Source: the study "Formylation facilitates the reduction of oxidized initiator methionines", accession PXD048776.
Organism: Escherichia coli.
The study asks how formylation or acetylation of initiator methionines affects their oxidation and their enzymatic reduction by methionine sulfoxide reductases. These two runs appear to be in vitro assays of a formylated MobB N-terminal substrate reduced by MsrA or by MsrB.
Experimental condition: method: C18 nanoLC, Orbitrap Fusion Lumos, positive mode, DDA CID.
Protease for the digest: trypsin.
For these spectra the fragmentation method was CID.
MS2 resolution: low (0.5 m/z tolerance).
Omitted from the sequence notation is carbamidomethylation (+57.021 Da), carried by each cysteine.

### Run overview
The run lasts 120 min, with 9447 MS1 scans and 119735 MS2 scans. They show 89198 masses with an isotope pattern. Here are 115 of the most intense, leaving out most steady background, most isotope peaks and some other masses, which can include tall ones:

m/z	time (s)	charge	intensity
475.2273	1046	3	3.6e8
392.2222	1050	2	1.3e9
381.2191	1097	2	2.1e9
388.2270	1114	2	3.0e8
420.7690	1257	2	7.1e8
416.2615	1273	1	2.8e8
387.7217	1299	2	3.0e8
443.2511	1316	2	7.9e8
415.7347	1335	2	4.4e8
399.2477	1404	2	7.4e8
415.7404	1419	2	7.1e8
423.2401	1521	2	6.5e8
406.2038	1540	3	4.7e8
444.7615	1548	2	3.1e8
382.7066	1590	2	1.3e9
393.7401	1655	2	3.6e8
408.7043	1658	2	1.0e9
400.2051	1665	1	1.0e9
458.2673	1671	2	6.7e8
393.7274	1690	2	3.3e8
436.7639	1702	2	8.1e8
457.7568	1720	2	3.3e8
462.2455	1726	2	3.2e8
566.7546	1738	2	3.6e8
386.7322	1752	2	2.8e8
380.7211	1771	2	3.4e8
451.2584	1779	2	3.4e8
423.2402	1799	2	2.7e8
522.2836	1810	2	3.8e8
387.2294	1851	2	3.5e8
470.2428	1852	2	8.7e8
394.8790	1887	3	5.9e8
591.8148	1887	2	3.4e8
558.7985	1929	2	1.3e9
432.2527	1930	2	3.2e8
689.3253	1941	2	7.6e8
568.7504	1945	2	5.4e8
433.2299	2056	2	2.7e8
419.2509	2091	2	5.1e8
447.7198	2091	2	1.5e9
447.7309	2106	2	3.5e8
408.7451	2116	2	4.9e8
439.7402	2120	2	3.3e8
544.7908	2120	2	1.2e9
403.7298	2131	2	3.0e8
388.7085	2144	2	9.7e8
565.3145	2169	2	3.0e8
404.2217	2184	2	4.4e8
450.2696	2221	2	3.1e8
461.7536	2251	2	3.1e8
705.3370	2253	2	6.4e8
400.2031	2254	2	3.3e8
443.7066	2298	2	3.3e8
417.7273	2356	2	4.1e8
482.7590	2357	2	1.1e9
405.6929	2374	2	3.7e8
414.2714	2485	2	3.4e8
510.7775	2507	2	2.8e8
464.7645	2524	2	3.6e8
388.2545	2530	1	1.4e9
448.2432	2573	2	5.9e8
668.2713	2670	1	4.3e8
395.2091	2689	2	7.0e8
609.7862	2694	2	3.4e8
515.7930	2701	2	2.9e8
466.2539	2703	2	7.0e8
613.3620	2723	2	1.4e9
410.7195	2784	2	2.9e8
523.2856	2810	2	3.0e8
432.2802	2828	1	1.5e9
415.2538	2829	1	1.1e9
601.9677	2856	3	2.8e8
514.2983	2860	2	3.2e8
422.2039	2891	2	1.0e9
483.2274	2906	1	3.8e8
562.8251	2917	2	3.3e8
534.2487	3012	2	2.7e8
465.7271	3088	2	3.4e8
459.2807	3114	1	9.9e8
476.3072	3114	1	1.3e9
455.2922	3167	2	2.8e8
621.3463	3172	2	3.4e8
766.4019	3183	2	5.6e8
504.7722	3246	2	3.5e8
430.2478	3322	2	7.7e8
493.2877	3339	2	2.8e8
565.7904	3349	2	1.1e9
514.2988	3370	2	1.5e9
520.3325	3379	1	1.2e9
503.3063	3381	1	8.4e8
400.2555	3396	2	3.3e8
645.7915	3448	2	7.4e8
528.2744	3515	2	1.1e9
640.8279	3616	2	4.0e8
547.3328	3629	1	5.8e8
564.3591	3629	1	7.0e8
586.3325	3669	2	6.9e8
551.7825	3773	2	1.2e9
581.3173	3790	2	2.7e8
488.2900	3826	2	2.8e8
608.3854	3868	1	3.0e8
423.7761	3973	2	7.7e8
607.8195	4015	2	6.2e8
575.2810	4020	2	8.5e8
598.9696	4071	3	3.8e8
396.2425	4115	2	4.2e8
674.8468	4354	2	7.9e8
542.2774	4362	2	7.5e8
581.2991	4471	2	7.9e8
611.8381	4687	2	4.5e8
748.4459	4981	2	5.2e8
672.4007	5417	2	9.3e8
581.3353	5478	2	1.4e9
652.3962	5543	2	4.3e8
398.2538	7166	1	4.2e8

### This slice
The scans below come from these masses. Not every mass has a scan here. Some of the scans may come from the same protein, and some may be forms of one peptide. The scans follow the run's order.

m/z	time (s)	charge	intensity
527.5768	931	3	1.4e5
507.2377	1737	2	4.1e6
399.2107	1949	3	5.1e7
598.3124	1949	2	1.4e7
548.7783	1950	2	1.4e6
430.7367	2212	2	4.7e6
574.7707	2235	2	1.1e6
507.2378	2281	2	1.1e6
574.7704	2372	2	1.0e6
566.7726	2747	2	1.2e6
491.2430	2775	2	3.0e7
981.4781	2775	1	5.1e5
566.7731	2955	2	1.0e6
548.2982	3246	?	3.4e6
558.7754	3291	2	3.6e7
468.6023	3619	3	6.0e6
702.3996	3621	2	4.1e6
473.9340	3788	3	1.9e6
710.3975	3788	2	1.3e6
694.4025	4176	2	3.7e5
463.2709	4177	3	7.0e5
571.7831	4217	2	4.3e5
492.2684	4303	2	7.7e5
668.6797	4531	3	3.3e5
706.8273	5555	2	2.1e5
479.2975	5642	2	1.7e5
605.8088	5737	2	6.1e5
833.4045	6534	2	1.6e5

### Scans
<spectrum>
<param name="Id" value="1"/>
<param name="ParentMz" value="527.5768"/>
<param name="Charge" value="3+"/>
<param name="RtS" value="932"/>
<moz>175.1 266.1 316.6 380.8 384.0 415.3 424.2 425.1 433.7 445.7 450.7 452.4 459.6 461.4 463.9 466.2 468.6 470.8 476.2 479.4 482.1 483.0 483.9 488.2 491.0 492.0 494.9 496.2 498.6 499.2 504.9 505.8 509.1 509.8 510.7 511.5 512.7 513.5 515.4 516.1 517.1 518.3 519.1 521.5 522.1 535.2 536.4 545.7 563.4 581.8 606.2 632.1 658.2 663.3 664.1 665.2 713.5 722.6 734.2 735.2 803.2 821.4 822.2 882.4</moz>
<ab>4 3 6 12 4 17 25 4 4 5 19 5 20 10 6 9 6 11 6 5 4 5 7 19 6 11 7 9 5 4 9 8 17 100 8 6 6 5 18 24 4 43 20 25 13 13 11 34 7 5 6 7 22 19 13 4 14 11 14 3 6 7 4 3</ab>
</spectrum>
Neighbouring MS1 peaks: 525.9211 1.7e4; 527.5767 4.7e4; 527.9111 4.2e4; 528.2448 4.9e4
Labelled peaks:
ion	m/z
y1+ +R	175.1
y5+	535.2
y6+ +A	606.2
y7+ +G	663.3
y8+ +A	734.2
y9+ +S	821.4
y14++	658.2
y15++ +Q	722.6
b2+ +HQ	266.1
b6+	632.1
b7++ +Q	380.8
b8++ +S	424.2
b9++ +A	459.6
b10++ +G	488.2
y10-H2O++	466.2
b9-H2O++	450.7
y8+ 13C	735.2
y9+ 13C	822.2
Call: HQGGHDQSAGAGTTTR
Probability: 99%
Competing matches: -

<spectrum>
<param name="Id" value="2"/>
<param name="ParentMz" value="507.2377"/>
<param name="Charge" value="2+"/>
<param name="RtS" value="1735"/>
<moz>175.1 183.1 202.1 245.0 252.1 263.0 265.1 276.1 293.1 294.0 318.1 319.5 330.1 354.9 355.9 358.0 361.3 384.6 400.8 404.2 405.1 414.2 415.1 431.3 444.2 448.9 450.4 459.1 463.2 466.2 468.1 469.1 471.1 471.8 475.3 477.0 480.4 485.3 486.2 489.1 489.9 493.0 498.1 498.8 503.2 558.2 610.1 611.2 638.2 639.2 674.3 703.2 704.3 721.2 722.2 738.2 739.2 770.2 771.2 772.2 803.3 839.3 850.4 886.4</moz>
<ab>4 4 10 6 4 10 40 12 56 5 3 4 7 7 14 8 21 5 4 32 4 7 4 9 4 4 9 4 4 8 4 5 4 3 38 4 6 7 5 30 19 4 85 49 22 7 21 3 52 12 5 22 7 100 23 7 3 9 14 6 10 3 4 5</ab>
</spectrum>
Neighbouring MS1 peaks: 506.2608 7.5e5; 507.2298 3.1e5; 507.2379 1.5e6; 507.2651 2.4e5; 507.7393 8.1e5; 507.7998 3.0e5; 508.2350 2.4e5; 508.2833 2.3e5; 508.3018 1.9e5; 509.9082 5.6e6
Labelled peaks:
ion	m/z
y1+ +R	175.1
y2+ +T	276.1
y3+ +Q	404.2
y4+ +V	503.2
y4++	252.1
y5+ +W[Dioxidation]	721.2
y5++	361.3
y6+ +E	850.4
b2+ +YE	293.1
b4+ +W[Dioxidation]V	610.1
b5+ +Q	738.2
b6+ +T	839.3
y4-H2O+	485.3
y5-H2O+	703.2
b3-H2O+	493.0
a2+	265.1
precursor-H2O++	498.1
y3+ 13C	405.1
b4+ 13C	611.2
y5+ 13C	722.2
b5+ 13C	739.2
Call: YEW[Dioxidation]VQTR
Probability: 90%
Competing matches: -

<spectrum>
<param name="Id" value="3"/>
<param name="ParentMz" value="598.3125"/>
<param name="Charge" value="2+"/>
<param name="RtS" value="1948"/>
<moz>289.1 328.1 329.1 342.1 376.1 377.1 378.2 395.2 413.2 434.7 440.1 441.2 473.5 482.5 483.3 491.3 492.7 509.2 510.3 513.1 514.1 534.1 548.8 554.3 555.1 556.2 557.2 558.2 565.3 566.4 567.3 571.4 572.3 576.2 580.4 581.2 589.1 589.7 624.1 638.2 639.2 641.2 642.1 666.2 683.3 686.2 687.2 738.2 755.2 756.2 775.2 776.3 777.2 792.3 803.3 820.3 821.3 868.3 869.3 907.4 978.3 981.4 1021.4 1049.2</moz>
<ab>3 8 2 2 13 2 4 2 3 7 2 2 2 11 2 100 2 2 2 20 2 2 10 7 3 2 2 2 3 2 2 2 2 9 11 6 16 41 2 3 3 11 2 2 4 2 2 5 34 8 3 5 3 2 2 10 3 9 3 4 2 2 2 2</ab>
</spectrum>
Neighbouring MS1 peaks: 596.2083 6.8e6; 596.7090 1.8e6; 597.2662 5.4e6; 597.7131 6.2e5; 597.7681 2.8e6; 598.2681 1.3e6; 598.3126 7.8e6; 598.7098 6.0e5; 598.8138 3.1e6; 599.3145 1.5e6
Labelled peaks:
ion	m/z
y2+ +NR	289.1
y3+ +S	376.1
y4+ +H	513.1
y5+ +Q	641.2
y6+ +N	755.2
y6++	378.2
y7+ +L	868.3
y7++	434.7
y8+ +L	981.4
y8++	491.3
y9++ +D	548.8
b3+ +VDL	328.1
b4+ +L	441.2
b6+ +NQ	683.3
b7+ +H	820.3
b8+ +S	907.4
b9+ +N	1021.4
y5-NH3+	624.1
y6-NH3+	738.2
a4+	413.2
a7+	792.3
precursor-H2O++	589.1
y3+ 13C	377.1
y4+ 13C	514.1
y5+ 13C	642.1
y6+ 13C	756.2
b7+ 13C	821.3
y7+ 13C	869.3
Call: VDLLNQHSNR
Probability: 99%
Competing matches: -

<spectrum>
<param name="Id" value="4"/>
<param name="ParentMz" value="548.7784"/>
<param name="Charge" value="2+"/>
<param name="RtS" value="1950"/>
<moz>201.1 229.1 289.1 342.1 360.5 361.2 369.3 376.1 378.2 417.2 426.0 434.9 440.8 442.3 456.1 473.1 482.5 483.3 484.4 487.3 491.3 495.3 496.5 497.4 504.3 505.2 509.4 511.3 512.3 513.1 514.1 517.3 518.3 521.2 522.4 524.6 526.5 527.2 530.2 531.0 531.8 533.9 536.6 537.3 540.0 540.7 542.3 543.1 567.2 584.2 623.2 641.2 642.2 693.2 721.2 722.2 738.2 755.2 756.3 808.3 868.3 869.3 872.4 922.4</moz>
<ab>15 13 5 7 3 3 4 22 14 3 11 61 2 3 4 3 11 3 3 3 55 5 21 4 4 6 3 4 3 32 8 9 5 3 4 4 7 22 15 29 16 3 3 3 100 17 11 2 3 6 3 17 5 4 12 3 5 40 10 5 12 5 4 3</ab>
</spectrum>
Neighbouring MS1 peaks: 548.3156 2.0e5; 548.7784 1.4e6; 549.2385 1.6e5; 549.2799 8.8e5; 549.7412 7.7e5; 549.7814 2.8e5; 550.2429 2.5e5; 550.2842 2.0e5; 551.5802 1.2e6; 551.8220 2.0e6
Compared with scan 3, the neutral mass is about 99.07 Da lighter. The two peak together, so the shorter may have broken off the longer in the ion source. The peaks in common include scan 3's y3+, y4+, y5+, y6+, y6++, y7+, y7++ and y8++. Shifted by that mass: that scan's b3+ to 229.1 (b2+ here), b4+ to 342.1 (b3+ here), b6+ to 584.2 (b5+ here), b7+ to 721.2 (b6+ here), b8+ to 808.3 (b7+ here).
Labelled peaks:
ion	m/z
y2+ +NR	289.1
y3+ +S	376.1
y4+ +H	513.1
y5+ +Q	641.2
y6+ +N	755.2
y6++	378.2
y7+ +L	868.3
y7++	434.9
y8++ +L	491.3
b2+ +DL	229.1
b3+ +L	342.1
b4+ +N	456.1
b5+ +Q	584.2
b6+ +H	721.2
b7+ +S	808.3
b8+ +N	922.4
y5-H2O+	623.2
y6-NH3+	738.2
b5-NH3+	567.2
a2+	201.1
precursor-H2O++	540.0
y4+ 13C	514.1
y5+ 13C	642.2
b6+ 13C	722.2
y6+ 13C	756.3
y7+ 13C	869.3
Call: DLLNQHSNR
Probability: 99%
Competing matches: -

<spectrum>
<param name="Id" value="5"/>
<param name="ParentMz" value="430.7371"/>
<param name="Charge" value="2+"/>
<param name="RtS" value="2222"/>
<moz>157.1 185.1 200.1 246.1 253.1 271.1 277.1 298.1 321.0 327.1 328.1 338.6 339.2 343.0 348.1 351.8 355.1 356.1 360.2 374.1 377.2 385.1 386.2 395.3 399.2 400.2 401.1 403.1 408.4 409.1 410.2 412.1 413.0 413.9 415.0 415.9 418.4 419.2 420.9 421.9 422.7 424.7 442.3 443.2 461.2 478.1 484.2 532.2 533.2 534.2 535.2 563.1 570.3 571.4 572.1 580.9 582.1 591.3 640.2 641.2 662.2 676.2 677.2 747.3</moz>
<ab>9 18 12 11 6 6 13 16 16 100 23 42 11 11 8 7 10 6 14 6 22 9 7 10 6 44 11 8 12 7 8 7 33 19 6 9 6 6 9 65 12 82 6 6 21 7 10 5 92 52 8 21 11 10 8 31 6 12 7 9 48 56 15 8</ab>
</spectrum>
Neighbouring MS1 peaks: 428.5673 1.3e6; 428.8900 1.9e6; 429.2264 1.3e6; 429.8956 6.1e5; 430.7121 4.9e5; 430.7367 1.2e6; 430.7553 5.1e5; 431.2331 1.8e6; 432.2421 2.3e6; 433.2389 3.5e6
Labelled peaks:
ion	m/z
y3+ +PQR	400.2
y4+ +M[Dioxidation]	563.1
y5+ +L	676.2
y5++	338.6
y6+ +A	747.3
y6++	374.1
b2+ +LA	185.1
b3+ +L	298.1
b4+ +M[Dioxidation]	461.2
a2+ or y1-H2O+	157.1
precursor-H2O++	421.9
y3+ 13C	401.1
y5+ 13C	677.2
Call: LALM[Dioxidation]PQR
Probability: 90%
Competing matches: -

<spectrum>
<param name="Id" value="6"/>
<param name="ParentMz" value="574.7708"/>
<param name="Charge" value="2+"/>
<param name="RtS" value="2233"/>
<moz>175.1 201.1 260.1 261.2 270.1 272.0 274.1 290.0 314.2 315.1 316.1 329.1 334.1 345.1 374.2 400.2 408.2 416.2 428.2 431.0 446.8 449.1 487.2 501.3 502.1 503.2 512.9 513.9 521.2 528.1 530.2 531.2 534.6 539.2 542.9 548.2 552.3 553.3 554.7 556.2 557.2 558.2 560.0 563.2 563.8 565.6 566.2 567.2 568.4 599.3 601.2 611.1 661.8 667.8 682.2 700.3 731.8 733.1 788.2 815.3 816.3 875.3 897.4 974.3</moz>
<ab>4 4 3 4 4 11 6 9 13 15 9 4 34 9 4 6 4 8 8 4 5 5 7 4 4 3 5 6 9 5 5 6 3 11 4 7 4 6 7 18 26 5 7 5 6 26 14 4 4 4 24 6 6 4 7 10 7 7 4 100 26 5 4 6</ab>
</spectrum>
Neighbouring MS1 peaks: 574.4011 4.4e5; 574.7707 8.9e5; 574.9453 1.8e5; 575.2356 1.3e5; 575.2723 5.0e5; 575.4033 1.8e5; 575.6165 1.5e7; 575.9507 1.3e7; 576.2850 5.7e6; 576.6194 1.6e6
Labelled peaks:
ion	m/z
y1+ +R	175.1
y2+ +V	274.1
y3+ +A	345.1
y4+ +A	416.2
y5+ +A	487.2
y6+ +N	601.2
y7+ +V	700.3
y8+ +D	815.3
b2+ +DW[Dioxidation]	334.1
b3+ +D	449.1
b4+ +V	548.2
b6+ +NA	733.1
b8+ +AA	875.3
b9+ +V	974.3
b3-H2O+	431.0
precursor-H2O++	565.6
y8+ 13C	816.3
Call: DW[Dioxidation]DVNAAAVR
Probability: 80%
Competing matches: -

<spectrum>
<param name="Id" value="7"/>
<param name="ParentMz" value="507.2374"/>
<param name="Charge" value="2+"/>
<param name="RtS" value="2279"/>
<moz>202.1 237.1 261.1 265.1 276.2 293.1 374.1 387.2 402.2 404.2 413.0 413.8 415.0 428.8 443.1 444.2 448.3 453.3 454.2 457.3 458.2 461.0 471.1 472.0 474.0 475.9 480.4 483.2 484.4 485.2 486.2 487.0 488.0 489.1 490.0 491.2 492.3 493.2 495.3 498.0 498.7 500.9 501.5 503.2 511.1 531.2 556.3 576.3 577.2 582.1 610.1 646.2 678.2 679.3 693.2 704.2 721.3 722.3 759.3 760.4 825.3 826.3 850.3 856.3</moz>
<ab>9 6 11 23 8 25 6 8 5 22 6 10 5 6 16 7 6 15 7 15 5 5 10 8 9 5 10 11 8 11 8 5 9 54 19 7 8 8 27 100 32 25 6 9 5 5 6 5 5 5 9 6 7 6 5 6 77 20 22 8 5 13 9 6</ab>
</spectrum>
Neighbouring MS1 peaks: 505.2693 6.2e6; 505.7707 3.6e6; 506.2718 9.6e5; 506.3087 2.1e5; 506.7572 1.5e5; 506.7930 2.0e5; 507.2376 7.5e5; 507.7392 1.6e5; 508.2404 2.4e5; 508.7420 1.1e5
The same precursor as scan 2, but 9 min later. Shared peaks include that scan's b2+, b4+, y2+, y3+, y4+, y5+ and y6+.
Labelled peaks:
ion	m/z
y2+ +TR	276.2
y3+ +Q	404.2
y4+ +V	503.2
y5+ +W[Dioxidation]	721.3
y6+ +E	850.3
b2+ +YE	293.1
b3+ +W[Dioxidation]	511.1
b4+ +V	610.1
y4-H2O+	485.2
y5-NH3+	704.2
a2+	265.1
a3+	483.2
a4+	582.1
precursor-H2O++	498.0
y5+ 13C	722.3
Call: YEW[Dioxidation]VQTR
Probability: 90%
Competing matches: -

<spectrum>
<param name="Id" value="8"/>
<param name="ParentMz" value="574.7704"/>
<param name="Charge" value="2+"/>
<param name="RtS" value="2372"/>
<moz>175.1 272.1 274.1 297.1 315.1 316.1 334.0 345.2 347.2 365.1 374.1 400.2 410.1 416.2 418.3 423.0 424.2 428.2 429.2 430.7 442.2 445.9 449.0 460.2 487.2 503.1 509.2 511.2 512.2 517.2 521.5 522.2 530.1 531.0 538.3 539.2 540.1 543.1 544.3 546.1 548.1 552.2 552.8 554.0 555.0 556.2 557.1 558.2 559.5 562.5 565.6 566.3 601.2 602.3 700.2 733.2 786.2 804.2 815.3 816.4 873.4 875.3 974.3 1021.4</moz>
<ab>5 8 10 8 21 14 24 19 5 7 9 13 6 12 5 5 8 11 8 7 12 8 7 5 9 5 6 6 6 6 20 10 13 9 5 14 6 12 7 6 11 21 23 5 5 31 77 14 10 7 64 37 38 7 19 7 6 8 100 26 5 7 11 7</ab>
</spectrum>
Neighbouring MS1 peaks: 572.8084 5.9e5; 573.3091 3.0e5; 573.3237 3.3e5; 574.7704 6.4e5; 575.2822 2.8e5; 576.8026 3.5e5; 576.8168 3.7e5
Labelled peaks:
ion	m/z
y1+ +R	175.1
y2+ +V	274.1
y3+ +A	345.2
y4+ +A	416.2
y5+ +A	487.2
y6+ +N	601.2
y7+ +V	700.2
y8+ +D	815.3
y9++ +W[Dioxidation]	517.2
b2+ +DW[Dioxidation]	334.0
b3+ +D	449.0
b4+ +V	548.1
b6+ +NA	733.2
b7+ +A	804.2
b8+ +A	875.3
b9+ +V	974.3
b4-H2O+	530.1
b7-H2O+	786.2
precursor-H2O++	565.6
y6+ 13C	602.3
y8+ 13C	816.4
Call: DW[Dioxidation]DVNAAAVR
Probability: 90%
Competing matches: -

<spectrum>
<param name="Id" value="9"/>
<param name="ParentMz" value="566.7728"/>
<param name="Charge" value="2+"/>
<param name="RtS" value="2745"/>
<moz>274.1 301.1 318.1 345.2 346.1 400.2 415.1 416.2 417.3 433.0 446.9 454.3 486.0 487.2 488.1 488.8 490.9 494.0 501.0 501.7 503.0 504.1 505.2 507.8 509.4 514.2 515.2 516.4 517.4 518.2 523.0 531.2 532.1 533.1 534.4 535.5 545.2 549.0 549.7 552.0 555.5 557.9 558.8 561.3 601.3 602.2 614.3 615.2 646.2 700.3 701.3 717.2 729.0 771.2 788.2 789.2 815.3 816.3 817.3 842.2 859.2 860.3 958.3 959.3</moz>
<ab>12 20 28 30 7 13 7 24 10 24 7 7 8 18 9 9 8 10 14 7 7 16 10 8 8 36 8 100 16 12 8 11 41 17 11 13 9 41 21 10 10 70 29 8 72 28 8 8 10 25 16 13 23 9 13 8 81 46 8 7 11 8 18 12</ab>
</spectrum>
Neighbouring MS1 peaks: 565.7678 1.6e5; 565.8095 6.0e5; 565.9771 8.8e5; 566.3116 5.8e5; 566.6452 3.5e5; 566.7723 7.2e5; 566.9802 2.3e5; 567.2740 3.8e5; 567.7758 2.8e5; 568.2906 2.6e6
Against scan 8, this peptide measures about 16.00 Da lighter. The peaks in common include scan 8's y2+, y3+, y4+, y5+, y6+, y7+ and y8+. Shifted by that mass: scan 8's b2+ to 318.1, b3+ to 433.0, b4+ to 532.1, b6+ to 717.2, b7+ to 788.2.
Labelled peaks:
ion	m/z
y2+ +VR	274.1
y3+ +A	345.2
y4+ +A	416.2
y5+ +A	487.2
y6+ +N	601.3
y7+ +V	700.3
y8+ +D	815.3
y9++ +W[Oxidation]	509.4
b2+ +DW[Oxidation]	318.1
b3+ +D	433.0
b4+ +V	532.1
b5+ +N	646.2
b6+ +A	717.2
b7+ +A	788.2
b8+ +A	859.2
b9+ +V	958.3
b3-H2O+	415.1
b4-H2O+	514.2
b7-NH3+	771.2
b8-NH3+	842.2
a4+	504.1
precursor-H2O++	557.9
b4-H2O+ 13C	515.2
b4+ 13C	533.1
y6+ 13C	602.2
b7+ 13C	789.2
y8+ 13C	816.3
b9+ 13C	959.3
Call: DW[Oxidation]DVNAAAVR
Probability: 90%
Competing matches: -

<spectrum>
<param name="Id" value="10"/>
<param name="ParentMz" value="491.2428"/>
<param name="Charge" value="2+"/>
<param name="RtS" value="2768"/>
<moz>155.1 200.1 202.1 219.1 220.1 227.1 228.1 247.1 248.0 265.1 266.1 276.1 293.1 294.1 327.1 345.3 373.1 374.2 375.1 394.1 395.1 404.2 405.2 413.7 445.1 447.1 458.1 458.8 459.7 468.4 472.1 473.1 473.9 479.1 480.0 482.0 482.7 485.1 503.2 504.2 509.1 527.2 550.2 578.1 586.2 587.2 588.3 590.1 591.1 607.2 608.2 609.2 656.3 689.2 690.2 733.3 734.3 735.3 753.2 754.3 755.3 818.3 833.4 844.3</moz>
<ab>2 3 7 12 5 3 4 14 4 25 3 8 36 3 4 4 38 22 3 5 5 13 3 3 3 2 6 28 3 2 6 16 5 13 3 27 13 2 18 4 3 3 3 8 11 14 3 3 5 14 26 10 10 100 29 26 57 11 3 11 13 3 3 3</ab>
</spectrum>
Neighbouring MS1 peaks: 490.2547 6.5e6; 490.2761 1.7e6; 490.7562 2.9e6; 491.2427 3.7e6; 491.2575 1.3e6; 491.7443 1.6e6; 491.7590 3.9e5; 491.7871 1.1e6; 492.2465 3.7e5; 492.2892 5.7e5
Relative to scan 7, this peptide measures about 31.99 Da lighter. Recurring here: that scan's b2+, y2+, y3+ and y4+. Moved by the same mass: that scan's b3+ to 479.1, b4+ to 578.1, y5+ to 689.2, y6+ to 818.3.
Labelled peaks:
ion	m/z
y2+ +TR	276.1
y3+ +Q	404.2
y4+ +V	503.2
y5+ +W	689.2
y6+ +E	818.3
b2+ +YE	293.1
b3+ +W	479.1
b4+ +V	578.1
a2+	265.1
a4+	550.2
precursor-H2O++	482.0
y3+ 13C	405.2
b3+ 13C	480.0
y4+ 13C	504.2
y5+ 13C	690.2
Call: YEWVQTR
Probability: 99%
Competing matches: -

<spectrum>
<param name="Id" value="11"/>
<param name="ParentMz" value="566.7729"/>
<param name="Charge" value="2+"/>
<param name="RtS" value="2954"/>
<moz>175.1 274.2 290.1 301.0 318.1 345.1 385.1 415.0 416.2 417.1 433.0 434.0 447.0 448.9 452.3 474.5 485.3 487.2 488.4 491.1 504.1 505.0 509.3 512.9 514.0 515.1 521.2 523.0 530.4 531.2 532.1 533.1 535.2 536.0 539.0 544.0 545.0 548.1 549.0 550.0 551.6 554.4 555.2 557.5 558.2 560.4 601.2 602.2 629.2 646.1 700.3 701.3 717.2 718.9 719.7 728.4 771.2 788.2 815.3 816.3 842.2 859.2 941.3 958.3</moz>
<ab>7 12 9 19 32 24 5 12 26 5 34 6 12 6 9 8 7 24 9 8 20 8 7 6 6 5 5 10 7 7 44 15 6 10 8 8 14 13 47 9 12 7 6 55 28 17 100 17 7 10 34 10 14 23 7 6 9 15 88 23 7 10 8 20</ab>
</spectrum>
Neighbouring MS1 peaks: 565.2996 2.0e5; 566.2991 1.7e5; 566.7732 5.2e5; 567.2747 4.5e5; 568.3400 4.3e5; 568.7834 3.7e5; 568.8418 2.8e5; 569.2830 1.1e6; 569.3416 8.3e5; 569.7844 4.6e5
Same precursor as scan 9, but 3 min later. Shared peaks include that scan's y2+, y3+, y4+, y5+, y6+, y7+, y8+ and y9++.
Labelled peaks:
ion	m/z
y1+ +R	175.1
y2+ +V	274.2
y3+ +A	345.1
y4+ +A	416.2
y5+ +A	487.2
y6+ +N	601.2
y7+ +V	700.3
y8+ +D	815.3
y9++ +W[Oxidation]	509.3
b2+ +DW[Oxidation]	318.1
b3+ +D	433.0
b4+ +V	532.1
b5+ +N	646.1
b6+ +A	717.2
b7+ +A	788.2
b8+ +A	859.2
b9+ +V	958.3
b3-H2O+	415.0
b4-H2O+	514.0
b5-NH3+	629.2
b7-NH3+	771.2
b8-NH3+	842.2
b9-NH3+	941.3
a2+	290.1
a4+	504.1
y6++ or b2-NH3+	301.0
precursor-H2O++	557.5
y4+ 13C	417.1
b3+ 13C	434.0
y5+ 13C	488.4
b4+ 13C	533.1
y6+ 13C	602.2
y7+ 13C	701.3
y8+ 13C	816.3
Call: DW[Oxidation]DVNAAAVR
Probability: 90%
Competing matches: -

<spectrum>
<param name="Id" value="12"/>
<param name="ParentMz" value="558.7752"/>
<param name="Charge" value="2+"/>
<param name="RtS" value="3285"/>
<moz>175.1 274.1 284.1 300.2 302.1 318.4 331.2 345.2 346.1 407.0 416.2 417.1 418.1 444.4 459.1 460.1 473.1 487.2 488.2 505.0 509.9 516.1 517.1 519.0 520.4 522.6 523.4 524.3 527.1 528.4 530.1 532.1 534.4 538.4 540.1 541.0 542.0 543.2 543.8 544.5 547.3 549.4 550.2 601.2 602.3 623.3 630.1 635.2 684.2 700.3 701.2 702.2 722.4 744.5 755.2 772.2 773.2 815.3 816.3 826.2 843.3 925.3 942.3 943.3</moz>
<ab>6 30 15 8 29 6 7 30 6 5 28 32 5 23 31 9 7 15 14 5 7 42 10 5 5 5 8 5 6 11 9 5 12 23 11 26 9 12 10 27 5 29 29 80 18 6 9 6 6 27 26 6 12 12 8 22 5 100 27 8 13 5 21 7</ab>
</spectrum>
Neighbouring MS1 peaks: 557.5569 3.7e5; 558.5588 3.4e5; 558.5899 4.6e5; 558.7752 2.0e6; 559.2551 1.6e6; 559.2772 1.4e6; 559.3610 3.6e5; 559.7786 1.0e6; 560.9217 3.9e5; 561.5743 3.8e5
Relative to scan 9, this peptide measures about 16.00 Da lighter. Recurring here: scan 9's y2+, y3+, y4+, y5+, y6+, y7+ and y8+. Shifted by that mass: scan 9's b2+ to 302.1, b3+ to 417.1, b4+ to 516.1, b5+ to 630.1, b7+ to 772.2.
Labelled peaks:
ion	m/z
y1+ +R	175.1
y2+ +V	274.1
y3+ +A	345.2
y4+ +A	416.2
y5+ +A	487.2
y6+ +N	601.2
y7+ +V	700.3
y8+ +D	815.3
b2+ +DW	302.1
b3+ +D	417.1
b4+ +V	516.1
b5+ +N	630.1
b7+ +AA	772.2
b8+ +A	843.3
b9+ +V	942.3
b2-H2O+	284.1
b6-NH3+	684.2
b7-NH3+	755.2
b8-NH3+	826.2
b9-NH3+	925.3
b3+ 13C	418.1
b4+ 13C	517.1
y6+ 13C	602.3
b7+ 13C	773.2
y8+ 13C	816.3
b9+ 13C	943.3
Call: DWDVNAAAVR
Probability: 99%
Competing matches: -

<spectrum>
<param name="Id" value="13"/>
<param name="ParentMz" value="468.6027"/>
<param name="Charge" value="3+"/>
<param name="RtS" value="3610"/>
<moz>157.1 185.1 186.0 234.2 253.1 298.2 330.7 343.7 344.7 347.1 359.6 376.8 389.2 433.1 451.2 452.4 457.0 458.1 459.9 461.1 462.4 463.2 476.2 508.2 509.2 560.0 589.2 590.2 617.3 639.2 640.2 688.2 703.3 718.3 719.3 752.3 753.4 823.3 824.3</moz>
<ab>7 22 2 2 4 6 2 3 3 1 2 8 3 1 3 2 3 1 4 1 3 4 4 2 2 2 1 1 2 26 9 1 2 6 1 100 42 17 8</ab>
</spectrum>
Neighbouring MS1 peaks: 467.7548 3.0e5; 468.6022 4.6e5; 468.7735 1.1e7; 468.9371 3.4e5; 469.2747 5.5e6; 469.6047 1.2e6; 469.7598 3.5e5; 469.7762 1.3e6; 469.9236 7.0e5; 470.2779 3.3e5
Labelled peaks:
ion	m/z
y3+ +TLR	389.2
y6+ +TDL	718.3
y6++	359.6
b6++	343.7
y1-H2O+	157.1
y6+ 13C	719.3
Call: KPTM[Oxidation]LVTDLTLR
Probability: 90%
Competing matches: -

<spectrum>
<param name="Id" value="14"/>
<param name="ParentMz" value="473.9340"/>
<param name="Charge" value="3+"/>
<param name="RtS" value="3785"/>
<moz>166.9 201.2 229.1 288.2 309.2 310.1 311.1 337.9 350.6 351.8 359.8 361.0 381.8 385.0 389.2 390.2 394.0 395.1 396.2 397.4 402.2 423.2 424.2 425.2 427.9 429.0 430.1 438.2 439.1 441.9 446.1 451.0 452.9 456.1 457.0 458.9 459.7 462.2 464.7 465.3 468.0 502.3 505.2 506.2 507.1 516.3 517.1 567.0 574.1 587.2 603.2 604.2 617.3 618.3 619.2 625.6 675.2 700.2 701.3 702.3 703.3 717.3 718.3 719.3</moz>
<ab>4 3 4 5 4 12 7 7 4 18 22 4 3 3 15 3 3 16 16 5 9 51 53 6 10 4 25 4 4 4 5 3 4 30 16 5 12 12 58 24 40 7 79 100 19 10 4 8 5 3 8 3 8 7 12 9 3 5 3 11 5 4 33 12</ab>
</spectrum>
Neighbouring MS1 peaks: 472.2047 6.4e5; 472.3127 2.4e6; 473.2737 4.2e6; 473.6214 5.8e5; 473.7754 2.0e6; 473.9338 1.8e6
Against scan 13, the neutral mass is about 15.99 Da heavier. Recurring here: scan 13's y3+, y6+ and y6++. Moved by the same mass, divided by the ion's charge: scan 13's b6++ to 351.8.
Labelled peaks:
ion	m/z
y2+ +LR	288.2
y3+ +T	389.2
y4+ +L	502.3
y5+ +D	617.3
y6+ +T	718.3
y6++	359.8
b5+	603.2
b6+ +V	702.3
b6++	351.8
b7++ +T	402.2
b8++ +D	459.7
b9++ +L	516.3
b10++ +T	567.0
b3-NH3+	310.1
a4+	462.2
precursor-H2O+++	468.0
y3+ 13C	390.2
b5+ 13C	604.2
b6+ 13C	703.3
y6+ 13C	719.3
Call: KPTM[Dioxidation]LVTDLTLR
Probability: 85%
Competing matches: -

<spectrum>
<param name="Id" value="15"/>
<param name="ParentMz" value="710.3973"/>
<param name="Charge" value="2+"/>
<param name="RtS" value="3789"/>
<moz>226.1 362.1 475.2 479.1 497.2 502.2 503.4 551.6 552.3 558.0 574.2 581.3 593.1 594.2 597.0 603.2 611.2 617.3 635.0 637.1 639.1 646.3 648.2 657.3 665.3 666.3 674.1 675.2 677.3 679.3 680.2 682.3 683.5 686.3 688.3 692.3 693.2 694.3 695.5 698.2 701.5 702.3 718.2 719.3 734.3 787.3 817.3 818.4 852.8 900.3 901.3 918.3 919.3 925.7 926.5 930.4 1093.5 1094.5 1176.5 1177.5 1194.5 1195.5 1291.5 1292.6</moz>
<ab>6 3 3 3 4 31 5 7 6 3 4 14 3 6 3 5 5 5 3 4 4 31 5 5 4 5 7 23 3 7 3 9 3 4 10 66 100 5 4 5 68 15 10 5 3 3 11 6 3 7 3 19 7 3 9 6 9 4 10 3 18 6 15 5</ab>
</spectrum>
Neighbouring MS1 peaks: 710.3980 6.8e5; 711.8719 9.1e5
The same neutral mass as scan 14, in a different charge state and at about the same time. Shared peaks include that scan's b5+, y4+, y5+ and y6+.
Labelled peaks:
ion	m/z
y4+	502.2
y5+ +D	617.3
y6+ +T	718.2
y7+ +V	817.3
y8+ +L	930.4
y9+ +M[Dioxidation]	1093.5
y10+ +T	1194.5
y11+ +P	1291.5
y11++	646.3
b2+ +KP	226.1
b5+ +TM[Dioxidation]L	603.2
b8+ +VTD	918.3
y10-H2O+	1176.5
b8-H2O+	900.3
precursor-H2O++	701.5
y4+ 13C	503.4
y6+ 13C	719.3
y7+ 13C	818.4
b8+ 13C	919.3
y9+ 13C	1094.5
y10+ 13C	1195.5
y11+ 13C	1292.6
Call: KPTM[Dioxidation]LVTDLTLR
Probability: 90%
Competing matches: -

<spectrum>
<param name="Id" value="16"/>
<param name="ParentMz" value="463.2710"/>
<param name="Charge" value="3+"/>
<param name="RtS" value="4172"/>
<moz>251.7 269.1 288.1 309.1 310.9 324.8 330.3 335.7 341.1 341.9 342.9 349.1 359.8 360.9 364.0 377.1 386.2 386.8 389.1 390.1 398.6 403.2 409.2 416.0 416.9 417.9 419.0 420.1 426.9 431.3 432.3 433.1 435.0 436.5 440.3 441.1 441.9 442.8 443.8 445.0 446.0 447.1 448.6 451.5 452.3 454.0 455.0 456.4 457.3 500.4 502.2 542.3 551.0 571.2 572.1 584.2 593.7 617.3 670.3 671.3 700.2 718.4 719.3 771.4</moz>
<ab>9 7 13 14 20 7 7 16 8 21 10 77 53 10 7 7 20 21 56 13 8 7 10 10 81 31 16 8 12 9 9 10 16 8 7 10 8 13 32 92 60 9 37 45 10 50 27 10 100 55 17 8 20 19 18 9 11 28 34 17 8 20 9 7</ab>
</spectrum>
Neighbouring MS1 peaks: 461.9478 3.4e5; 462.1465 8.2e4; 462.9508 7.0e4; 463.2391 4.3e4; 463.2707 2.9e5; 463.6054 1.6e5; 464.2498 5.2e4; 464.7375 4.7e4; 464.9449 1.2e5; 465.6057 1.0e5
Relative to scan 13, this peptide measures about 16.00 Da lighter. Recurring here: that scan's y3+, y6+ and y6++. Shifted by that mass, divided by the ion's charge: that scan's b6++ to 335.7.
Labelled peaks:
ion	m/z
y2+ +LR	288.1
y3+ +T	389.1
y4+ +L	502.2
y4++	251.7
y5+ +D	617.3
y6+ +T	718.4
y6++	359.8
y7++ +V	409.2
b5+	571.2
b6+ +V	670.3
b6++	335.7
b7+ +T	771.4
b7++	386.2
b8++ +D	443.8
b9++ +L	500.4
b10++ +T	551.0
y6-H2O+	700.2
b4-H2O+	440.3
b4-NH3+	441.1
b3-H2O+ or y5++	309.1
precursor-H2O+++	457.3
y3+ 13C	390.1
b6+ 13C	671.3
y6+ 13C	719.3
Call: KPTMLVTDLTLR
Probability: 99%
Competing matches: -

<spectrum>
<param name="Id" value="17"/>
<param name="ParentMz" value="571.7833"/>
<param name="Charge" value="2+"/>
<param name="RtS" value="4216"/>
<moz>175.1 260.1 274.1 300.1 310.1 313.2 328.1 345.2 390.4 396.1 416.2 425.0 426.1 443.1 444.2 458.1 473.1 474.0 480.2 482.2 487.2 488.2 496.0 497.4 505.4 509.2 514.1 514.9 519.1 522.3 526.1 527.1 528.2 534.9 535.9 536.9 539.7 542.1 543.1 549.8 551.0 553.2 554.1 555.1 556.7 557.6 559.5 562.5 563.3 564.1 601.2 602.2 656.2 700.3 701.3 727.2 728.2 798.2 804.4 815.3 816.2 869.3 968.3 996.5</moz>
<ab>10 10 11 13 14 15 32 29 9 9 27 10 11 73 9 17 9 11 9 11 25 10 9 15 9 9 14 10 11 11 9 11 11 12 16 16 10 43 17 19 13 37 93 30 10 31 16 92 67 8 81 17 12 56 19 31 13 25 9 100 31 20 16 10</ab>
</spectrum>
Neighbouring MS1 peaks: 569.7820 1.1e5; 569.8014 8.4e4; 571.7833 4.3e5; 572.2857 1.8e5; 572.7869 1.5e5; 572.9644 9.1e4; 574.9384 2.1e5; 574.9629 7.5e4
Against scan 12, this peptide measures about 26.02 Da heavier. Shared peaks include that scan's y1+, y2+, y3+, y4+, y5+, y6+, y7+ and y8+. Moved by the same mass: that scan's b2+ to 328.1, b3+ to 443.1, b4+ to 542.1, b5+ to 656.2, b7+ to 798.2.
Labelled peaks:
ion	m/z
y1+ +R	175.1
y2+ +V	274.1
y3+ +A	345.2
y4+ +A	416.2
y5+ +A	487.2
y6+ +N	601.2
y7+ +V	700.3
y8+ +D	815.3
b2+ +[Delta:H(2)C(2)]-DW	328.1
b3+ +D	443.1
b4+ +V	542.1
b5+ +N	656.2
b6+ +A	727.2
b7+ +A	798.2
b8+ +A	869.3
b9+ +V	968.3
b2-H2O+	310.1
b3-H2O+	425.0
a2+	300.1
a4+	514.1
precursor-H2O++	562.5
b3+ 13C	444.2
y5+ 13C	488.2
b4+ 13C	543.1
y6+ 13C	602.2
y7+ 13C	701.3
b6+ 13C	728.2
y8+ 13C	816.2
Call: [Delta:H(2)C(2)]-DWDVNAAAVR
Probability: 80%
Competing matches: -

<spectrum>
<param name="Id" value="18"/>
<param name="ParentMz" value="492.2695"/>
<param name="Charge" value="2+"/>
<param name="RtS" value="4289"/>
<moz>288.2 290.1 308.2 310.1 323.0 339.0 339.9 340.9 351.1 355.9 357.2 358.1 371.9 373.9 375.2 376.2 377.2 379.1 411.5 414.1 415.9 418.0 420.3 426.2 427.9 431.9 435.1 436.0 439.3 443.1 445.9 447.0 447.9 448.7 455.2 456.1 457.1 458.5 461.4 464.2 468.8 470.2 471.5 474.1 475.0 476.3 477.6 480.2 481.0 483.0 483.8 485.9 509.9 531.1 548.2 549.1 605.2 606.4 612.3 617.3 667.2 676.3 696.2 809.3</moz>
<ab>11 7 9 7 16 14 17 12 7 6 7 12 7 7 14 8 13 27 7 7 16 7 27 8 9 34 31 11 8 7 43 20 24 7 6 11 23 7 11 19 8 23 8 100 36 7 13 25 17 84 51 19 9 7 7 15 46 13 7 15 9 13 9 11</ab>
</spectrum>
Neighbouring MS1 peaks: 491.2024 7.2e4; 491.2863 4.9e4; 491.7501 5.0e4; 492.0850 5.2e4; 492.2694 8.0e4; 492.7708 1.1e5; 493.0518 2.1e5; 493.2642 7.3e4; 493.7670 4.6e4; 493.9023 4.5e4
Labelled peaks:
ion	m/z
y2+ +IR	288.2
y3+ +F	435.1
y4+ +L	548.2
y5+ +G	605.2
y6+ +A	676.3
y7++ +Y	420.3
b3+ +GSY	308.2
b4+ +A	379.1
b6+ +GL	549.1
b7+ +F	696.2
b8+ +I	809.3
b3-H2O+	290.1
a4+	351.1
precursor-H2O++	483.0
y5+ 13C	606.4
Call: GSYAGLFIR
Probability: 99%
Competing matches: -

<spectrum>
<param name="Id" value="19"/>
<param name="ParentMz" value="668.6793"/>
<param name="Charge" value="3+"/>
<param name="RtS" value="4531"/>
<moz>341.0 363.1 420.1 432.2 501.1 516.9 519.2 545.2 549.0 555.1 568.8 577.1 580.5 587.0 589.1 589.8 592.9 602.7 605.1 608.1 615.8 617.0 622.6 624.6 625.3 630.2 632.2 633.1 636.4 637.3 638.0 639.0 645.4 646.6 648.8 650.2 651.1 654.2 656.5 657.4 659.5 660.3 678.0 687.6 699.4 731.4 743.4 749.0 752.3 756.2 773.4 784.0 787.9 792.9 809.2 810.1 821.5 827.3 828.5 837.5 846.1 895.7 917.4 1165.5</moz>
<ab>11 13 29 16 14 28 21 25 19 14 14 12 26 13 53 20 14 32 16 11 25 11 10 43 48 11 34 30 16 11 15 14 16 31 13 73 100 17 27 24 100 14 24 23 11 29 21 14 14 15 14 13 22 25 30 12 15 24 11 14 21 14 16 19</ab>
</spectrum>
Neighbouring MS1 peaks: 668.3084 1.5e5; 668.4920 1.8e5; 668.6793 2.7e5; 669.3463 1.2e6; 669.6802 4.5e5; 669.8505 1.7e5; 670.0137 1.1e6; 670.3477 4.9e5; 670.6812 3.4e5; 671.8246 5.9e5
Labelled peaks:
ion	m/z
y3+ +GMR	363.1
y4+ +G	420.1
y5+ +V	519.2
y6+ +L	632.2
y11++	589.1
y12++ +A	625.3
b7+	756.2
b8+ +A	827.3
b12++	651.1
b14++ +AL	743.4
b15++ +V	792.9
b16++ +G	821.5
b13-H2O++	678.0
b15-H2O++	784.0
b8+ 13C	828.5
Call: AQQLTLTAPEM[Oxidation]TALVGGMR
Probability: 90%
Competing matches: -

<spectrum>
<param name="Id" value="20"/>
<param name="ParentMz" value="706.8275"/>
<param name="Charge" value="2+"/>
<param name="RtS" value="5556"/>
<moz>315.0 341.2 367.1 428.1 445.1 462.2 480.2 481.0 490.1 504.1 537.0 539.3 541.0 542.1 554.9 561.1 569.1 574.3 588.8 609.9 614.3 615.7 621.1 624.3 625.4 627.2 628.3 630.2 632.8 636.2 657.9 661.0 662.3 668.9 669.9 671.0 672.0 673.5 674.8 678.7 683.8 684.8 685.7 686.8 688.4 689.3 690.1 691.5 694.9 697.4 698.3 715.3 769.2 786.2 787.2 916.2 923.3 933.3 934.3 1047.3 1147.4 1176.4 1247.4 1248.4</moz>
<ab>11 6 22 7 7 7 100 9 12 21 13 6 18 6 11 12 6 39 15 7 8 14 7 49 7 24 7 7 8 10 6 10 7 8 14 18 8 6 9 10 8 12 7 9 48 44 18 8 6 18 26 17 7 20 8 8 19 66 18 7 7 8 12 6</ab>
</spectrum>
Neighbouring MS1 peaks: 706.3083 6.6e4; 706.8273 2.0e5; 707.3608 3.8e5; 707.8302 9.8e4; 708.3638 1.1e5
Labelled peaks:
ion	m/z
y4+	480.2
y5+ +F	627.2
y8+ +PQA	923.3
b4+	490.1
b6+ +PQ	715.3
b7+ +A	786.2
b8+ +F	933.3
b9+ +N	1047.3
b10+ +E	1176.4
b11+ +A	1247.4
b5-H2O+	569.1
b7-NH3+	769.2
y4+ 13C	481.0
y5+ 13C	628.3
b7+ 13C	787.2
b8+ 13C	934.3
Call: FLNDPQAFNEAF
Probability: 99%
Competing matches: -

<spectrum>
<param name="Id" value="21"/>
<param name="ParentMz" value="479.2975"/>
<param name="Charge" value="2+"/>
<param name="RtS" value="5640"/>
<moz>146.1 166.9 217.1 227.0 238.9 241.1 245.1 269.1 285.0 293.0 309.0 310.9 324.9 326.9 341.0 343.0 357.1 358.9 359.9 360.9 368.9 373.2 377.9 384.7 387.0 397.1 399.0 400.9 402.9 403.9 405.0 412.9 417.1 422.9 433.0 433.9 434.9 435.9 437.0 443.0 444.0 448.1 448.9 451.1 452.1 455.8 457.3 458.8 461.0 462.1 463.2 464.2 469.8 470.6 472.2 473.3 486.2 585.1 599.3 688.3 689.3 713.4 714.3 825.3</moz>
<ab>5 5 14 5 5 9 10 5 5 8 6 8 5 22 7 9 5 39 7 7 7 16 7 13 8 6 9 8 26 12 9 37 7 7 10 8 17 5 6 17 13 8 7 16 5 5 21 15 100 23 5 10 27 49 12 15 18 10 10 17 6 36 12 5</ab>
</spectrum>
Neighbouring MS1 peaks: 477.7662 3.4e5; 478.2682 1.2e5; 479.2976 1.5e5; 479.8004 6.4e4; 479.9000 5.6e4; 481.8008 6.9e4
Labelled peaks: nothing assigned
Call: none found

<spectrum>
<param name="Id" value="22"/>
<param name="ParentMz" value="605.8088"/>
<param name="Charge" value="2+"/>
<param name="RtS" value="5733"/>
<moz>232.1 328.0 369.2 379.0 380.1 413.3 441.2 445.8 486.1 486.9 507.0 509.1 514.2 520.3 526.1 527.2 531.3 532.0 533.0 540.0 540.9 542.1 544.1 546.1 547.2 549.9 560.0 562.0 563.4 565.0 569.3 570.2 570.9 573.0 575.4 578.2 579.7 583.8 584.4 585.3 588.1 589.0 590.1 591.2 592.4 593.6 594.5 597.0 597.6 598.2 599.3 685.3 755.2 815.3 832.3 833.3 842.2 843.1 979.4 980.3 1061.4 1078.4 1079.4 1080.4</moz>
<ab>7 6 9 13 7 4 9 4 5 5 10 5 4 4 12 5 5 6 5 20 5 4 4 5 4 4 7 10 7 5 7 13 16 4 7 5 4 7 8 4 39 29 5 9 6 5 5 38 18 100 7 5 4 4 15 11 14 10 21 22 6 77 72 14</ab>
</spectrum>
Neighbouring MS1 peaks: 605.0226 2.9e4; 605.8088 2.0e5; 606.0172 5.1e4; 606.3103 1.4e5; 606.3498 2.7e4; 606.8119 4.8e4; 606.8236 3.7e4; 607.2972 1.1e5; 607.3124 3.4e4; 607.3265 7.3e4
Labelled peaks:
ion	m/z
y2+ +VN	232.1
y3+ +F	379.0
y4+ +F	526.1
y6+ +ND	755.2
y7+ +S	842.2
b4+	369.2
b6+ +SN	570.2
b7+ +D	685.3
b8+ +F	832.3
b9+ +F	979.4
b10+ +V	1078.4
y4-NH3+	509.1
b8-NH3+	815.3
b10-NH3+	1061.4
precursor-H2O++	597.0
y4+ 13C	527.2
y7+ 13C	843.1
Call: VGVLSNDFFVN
Probability: 99%
Competing matches: -

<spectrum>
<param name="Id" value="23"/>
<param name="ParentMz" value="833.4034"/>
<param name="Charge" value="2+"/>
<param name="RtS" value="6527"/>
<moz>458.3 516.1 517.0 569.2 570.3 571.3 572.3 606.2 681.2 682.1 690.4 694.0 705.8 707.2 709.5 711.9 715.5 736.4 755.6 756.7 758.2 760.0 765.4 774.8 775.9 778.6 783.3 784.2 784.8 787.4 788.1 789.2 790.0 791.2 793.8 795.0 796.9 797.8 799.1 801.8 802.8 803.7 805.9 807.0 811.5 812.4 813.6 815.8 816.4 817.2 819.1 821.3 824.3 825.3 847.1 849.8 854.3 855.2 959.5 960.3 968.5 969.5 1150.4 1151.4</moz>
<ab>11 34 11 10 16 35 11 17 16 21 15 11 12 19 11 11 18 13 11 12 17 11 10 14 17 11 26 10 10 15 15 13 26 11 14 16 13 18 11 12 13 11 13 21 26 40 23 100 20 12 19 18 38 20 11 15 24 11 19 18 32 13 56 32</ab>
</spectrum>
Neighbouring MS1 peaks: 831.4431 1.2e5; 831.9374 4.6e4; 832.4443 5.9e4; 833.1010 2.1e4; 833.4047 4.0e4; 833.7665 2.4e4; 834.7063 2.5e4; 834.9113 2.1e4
Labelled peaks:
ion	m/z
y6+	707.2
y7+ +F	854.3
y10+ +PQA	1150.4
b4+	516.1
b7+ +PQA	812.4
precursor-H2O++	824.3
b4+ 13C	517.0
b7+ 13C	813.6
y7+ 13C	855.2
y10+ 13C	1151.4
Call: [Delta:H(2)C(2)]-FLNDPQAFNEAFAR
Probability: 25%
Competing matches: -

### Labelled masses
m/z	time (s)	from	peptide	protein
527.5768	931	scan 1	HQGGHDQSAGAGTTTR	katG1 (or a close relative)
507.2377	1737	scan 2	YEW[Dioxidation]VQTR	katG1 (or a close relative)
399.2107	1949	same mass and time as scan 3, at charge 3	VDLLNQHSNR	katG1 (or a close relative)
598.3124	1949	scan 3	VDLLNQHSNR	katG1 (or a close relative)
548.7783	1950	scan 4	DLLNQHSNR	katG1 (or a close relative)
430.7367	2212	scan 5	LALM[Dioxidation]PQR	katG1 (or a close relative)
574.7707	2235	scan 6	DW[Dioxidation]DVNAAAVR (uncertain)	katG1 (or a close relative), if the peptide is right
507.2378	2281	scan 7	YEW[Dioxidation]VQTR	katG1 (or a close relative)
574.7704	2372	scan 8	DW[Dioxidation]DVNAAAVR	katG1 (or a close relative)
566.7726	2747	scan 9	DW[Oxidation]DVNAAAVR	katG1 (or a close relative)
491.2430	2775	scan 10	YEWVQTR	katG1 (or a close relative)
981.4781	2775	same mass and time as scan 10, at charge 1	YEWVQTR	katG1 (or a close relative)
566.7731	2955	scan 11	DW[Oxidation]DVNAAAVR	katG1 (or a close relative)
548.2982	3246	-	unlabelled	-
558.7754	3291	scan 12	DWDVNAAAVR	katG1 (or a close relative)
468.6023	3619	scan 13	KPTM[Oxidation]LVTDLTLR	katG1 (or a close relative)
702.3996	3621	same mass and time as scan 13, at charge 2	KPTM[Oxidation]LVTDLTLR	katG1 (or a close relative)
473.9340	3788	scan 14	KPTM[Dioxidation]LVTDLTLR	katG1 (or a close relative)
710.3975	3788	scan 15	KPTM[Dioxidation]LVTDLTLR	katG1 (or a close relative)
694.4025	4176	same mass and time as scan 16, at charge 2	KPTMLVTDLTLR	katG1 (or a close relative)
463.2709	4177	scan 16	KPTMLVTDLTLR	katG1 (or a close relative)
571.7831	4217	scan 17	[Delta:H(2)C(2)]-DWDVNAAAVR (uncertain)	katG1 (or a close relative), if the peptide is right
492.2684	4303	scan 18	GSYAGLFIR	katG1 (or a close relative)
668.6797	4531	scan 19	AQQLTLTAPEM[Oxidation]TALVGGMR	katG1 (or a close relative)
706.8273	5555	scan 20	FLNDPQAFNEAF	katG1 (or a close relative)
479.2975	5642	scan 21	unlabelled	-
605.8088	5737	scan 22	VGVLSNDFFVN	katG1 (or a close relative)
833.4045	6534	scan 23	[Delta:H(2)C(2)]-FLNDPQAFNEAFAR (only a guess)	katG1 (or a close relative), if the peptide is right

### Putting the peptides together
- Scans 1, 2, 3, 4, 5, 7, 8, 9, 10, 11, 12, 13, 14, 15, 16, 18, 19, 20 and 22: 11 peptides of Catalase-peroxidase 1 (katG1, Q7A978). These scans cover residues 19-34, 43-52, 94-102, 336-342, 370-381, 393-404, 492-508, 599-617 and 635-645 of its 726 residues. Each could also come from a close relative. Scans 6, 17 and 23 may belong here too.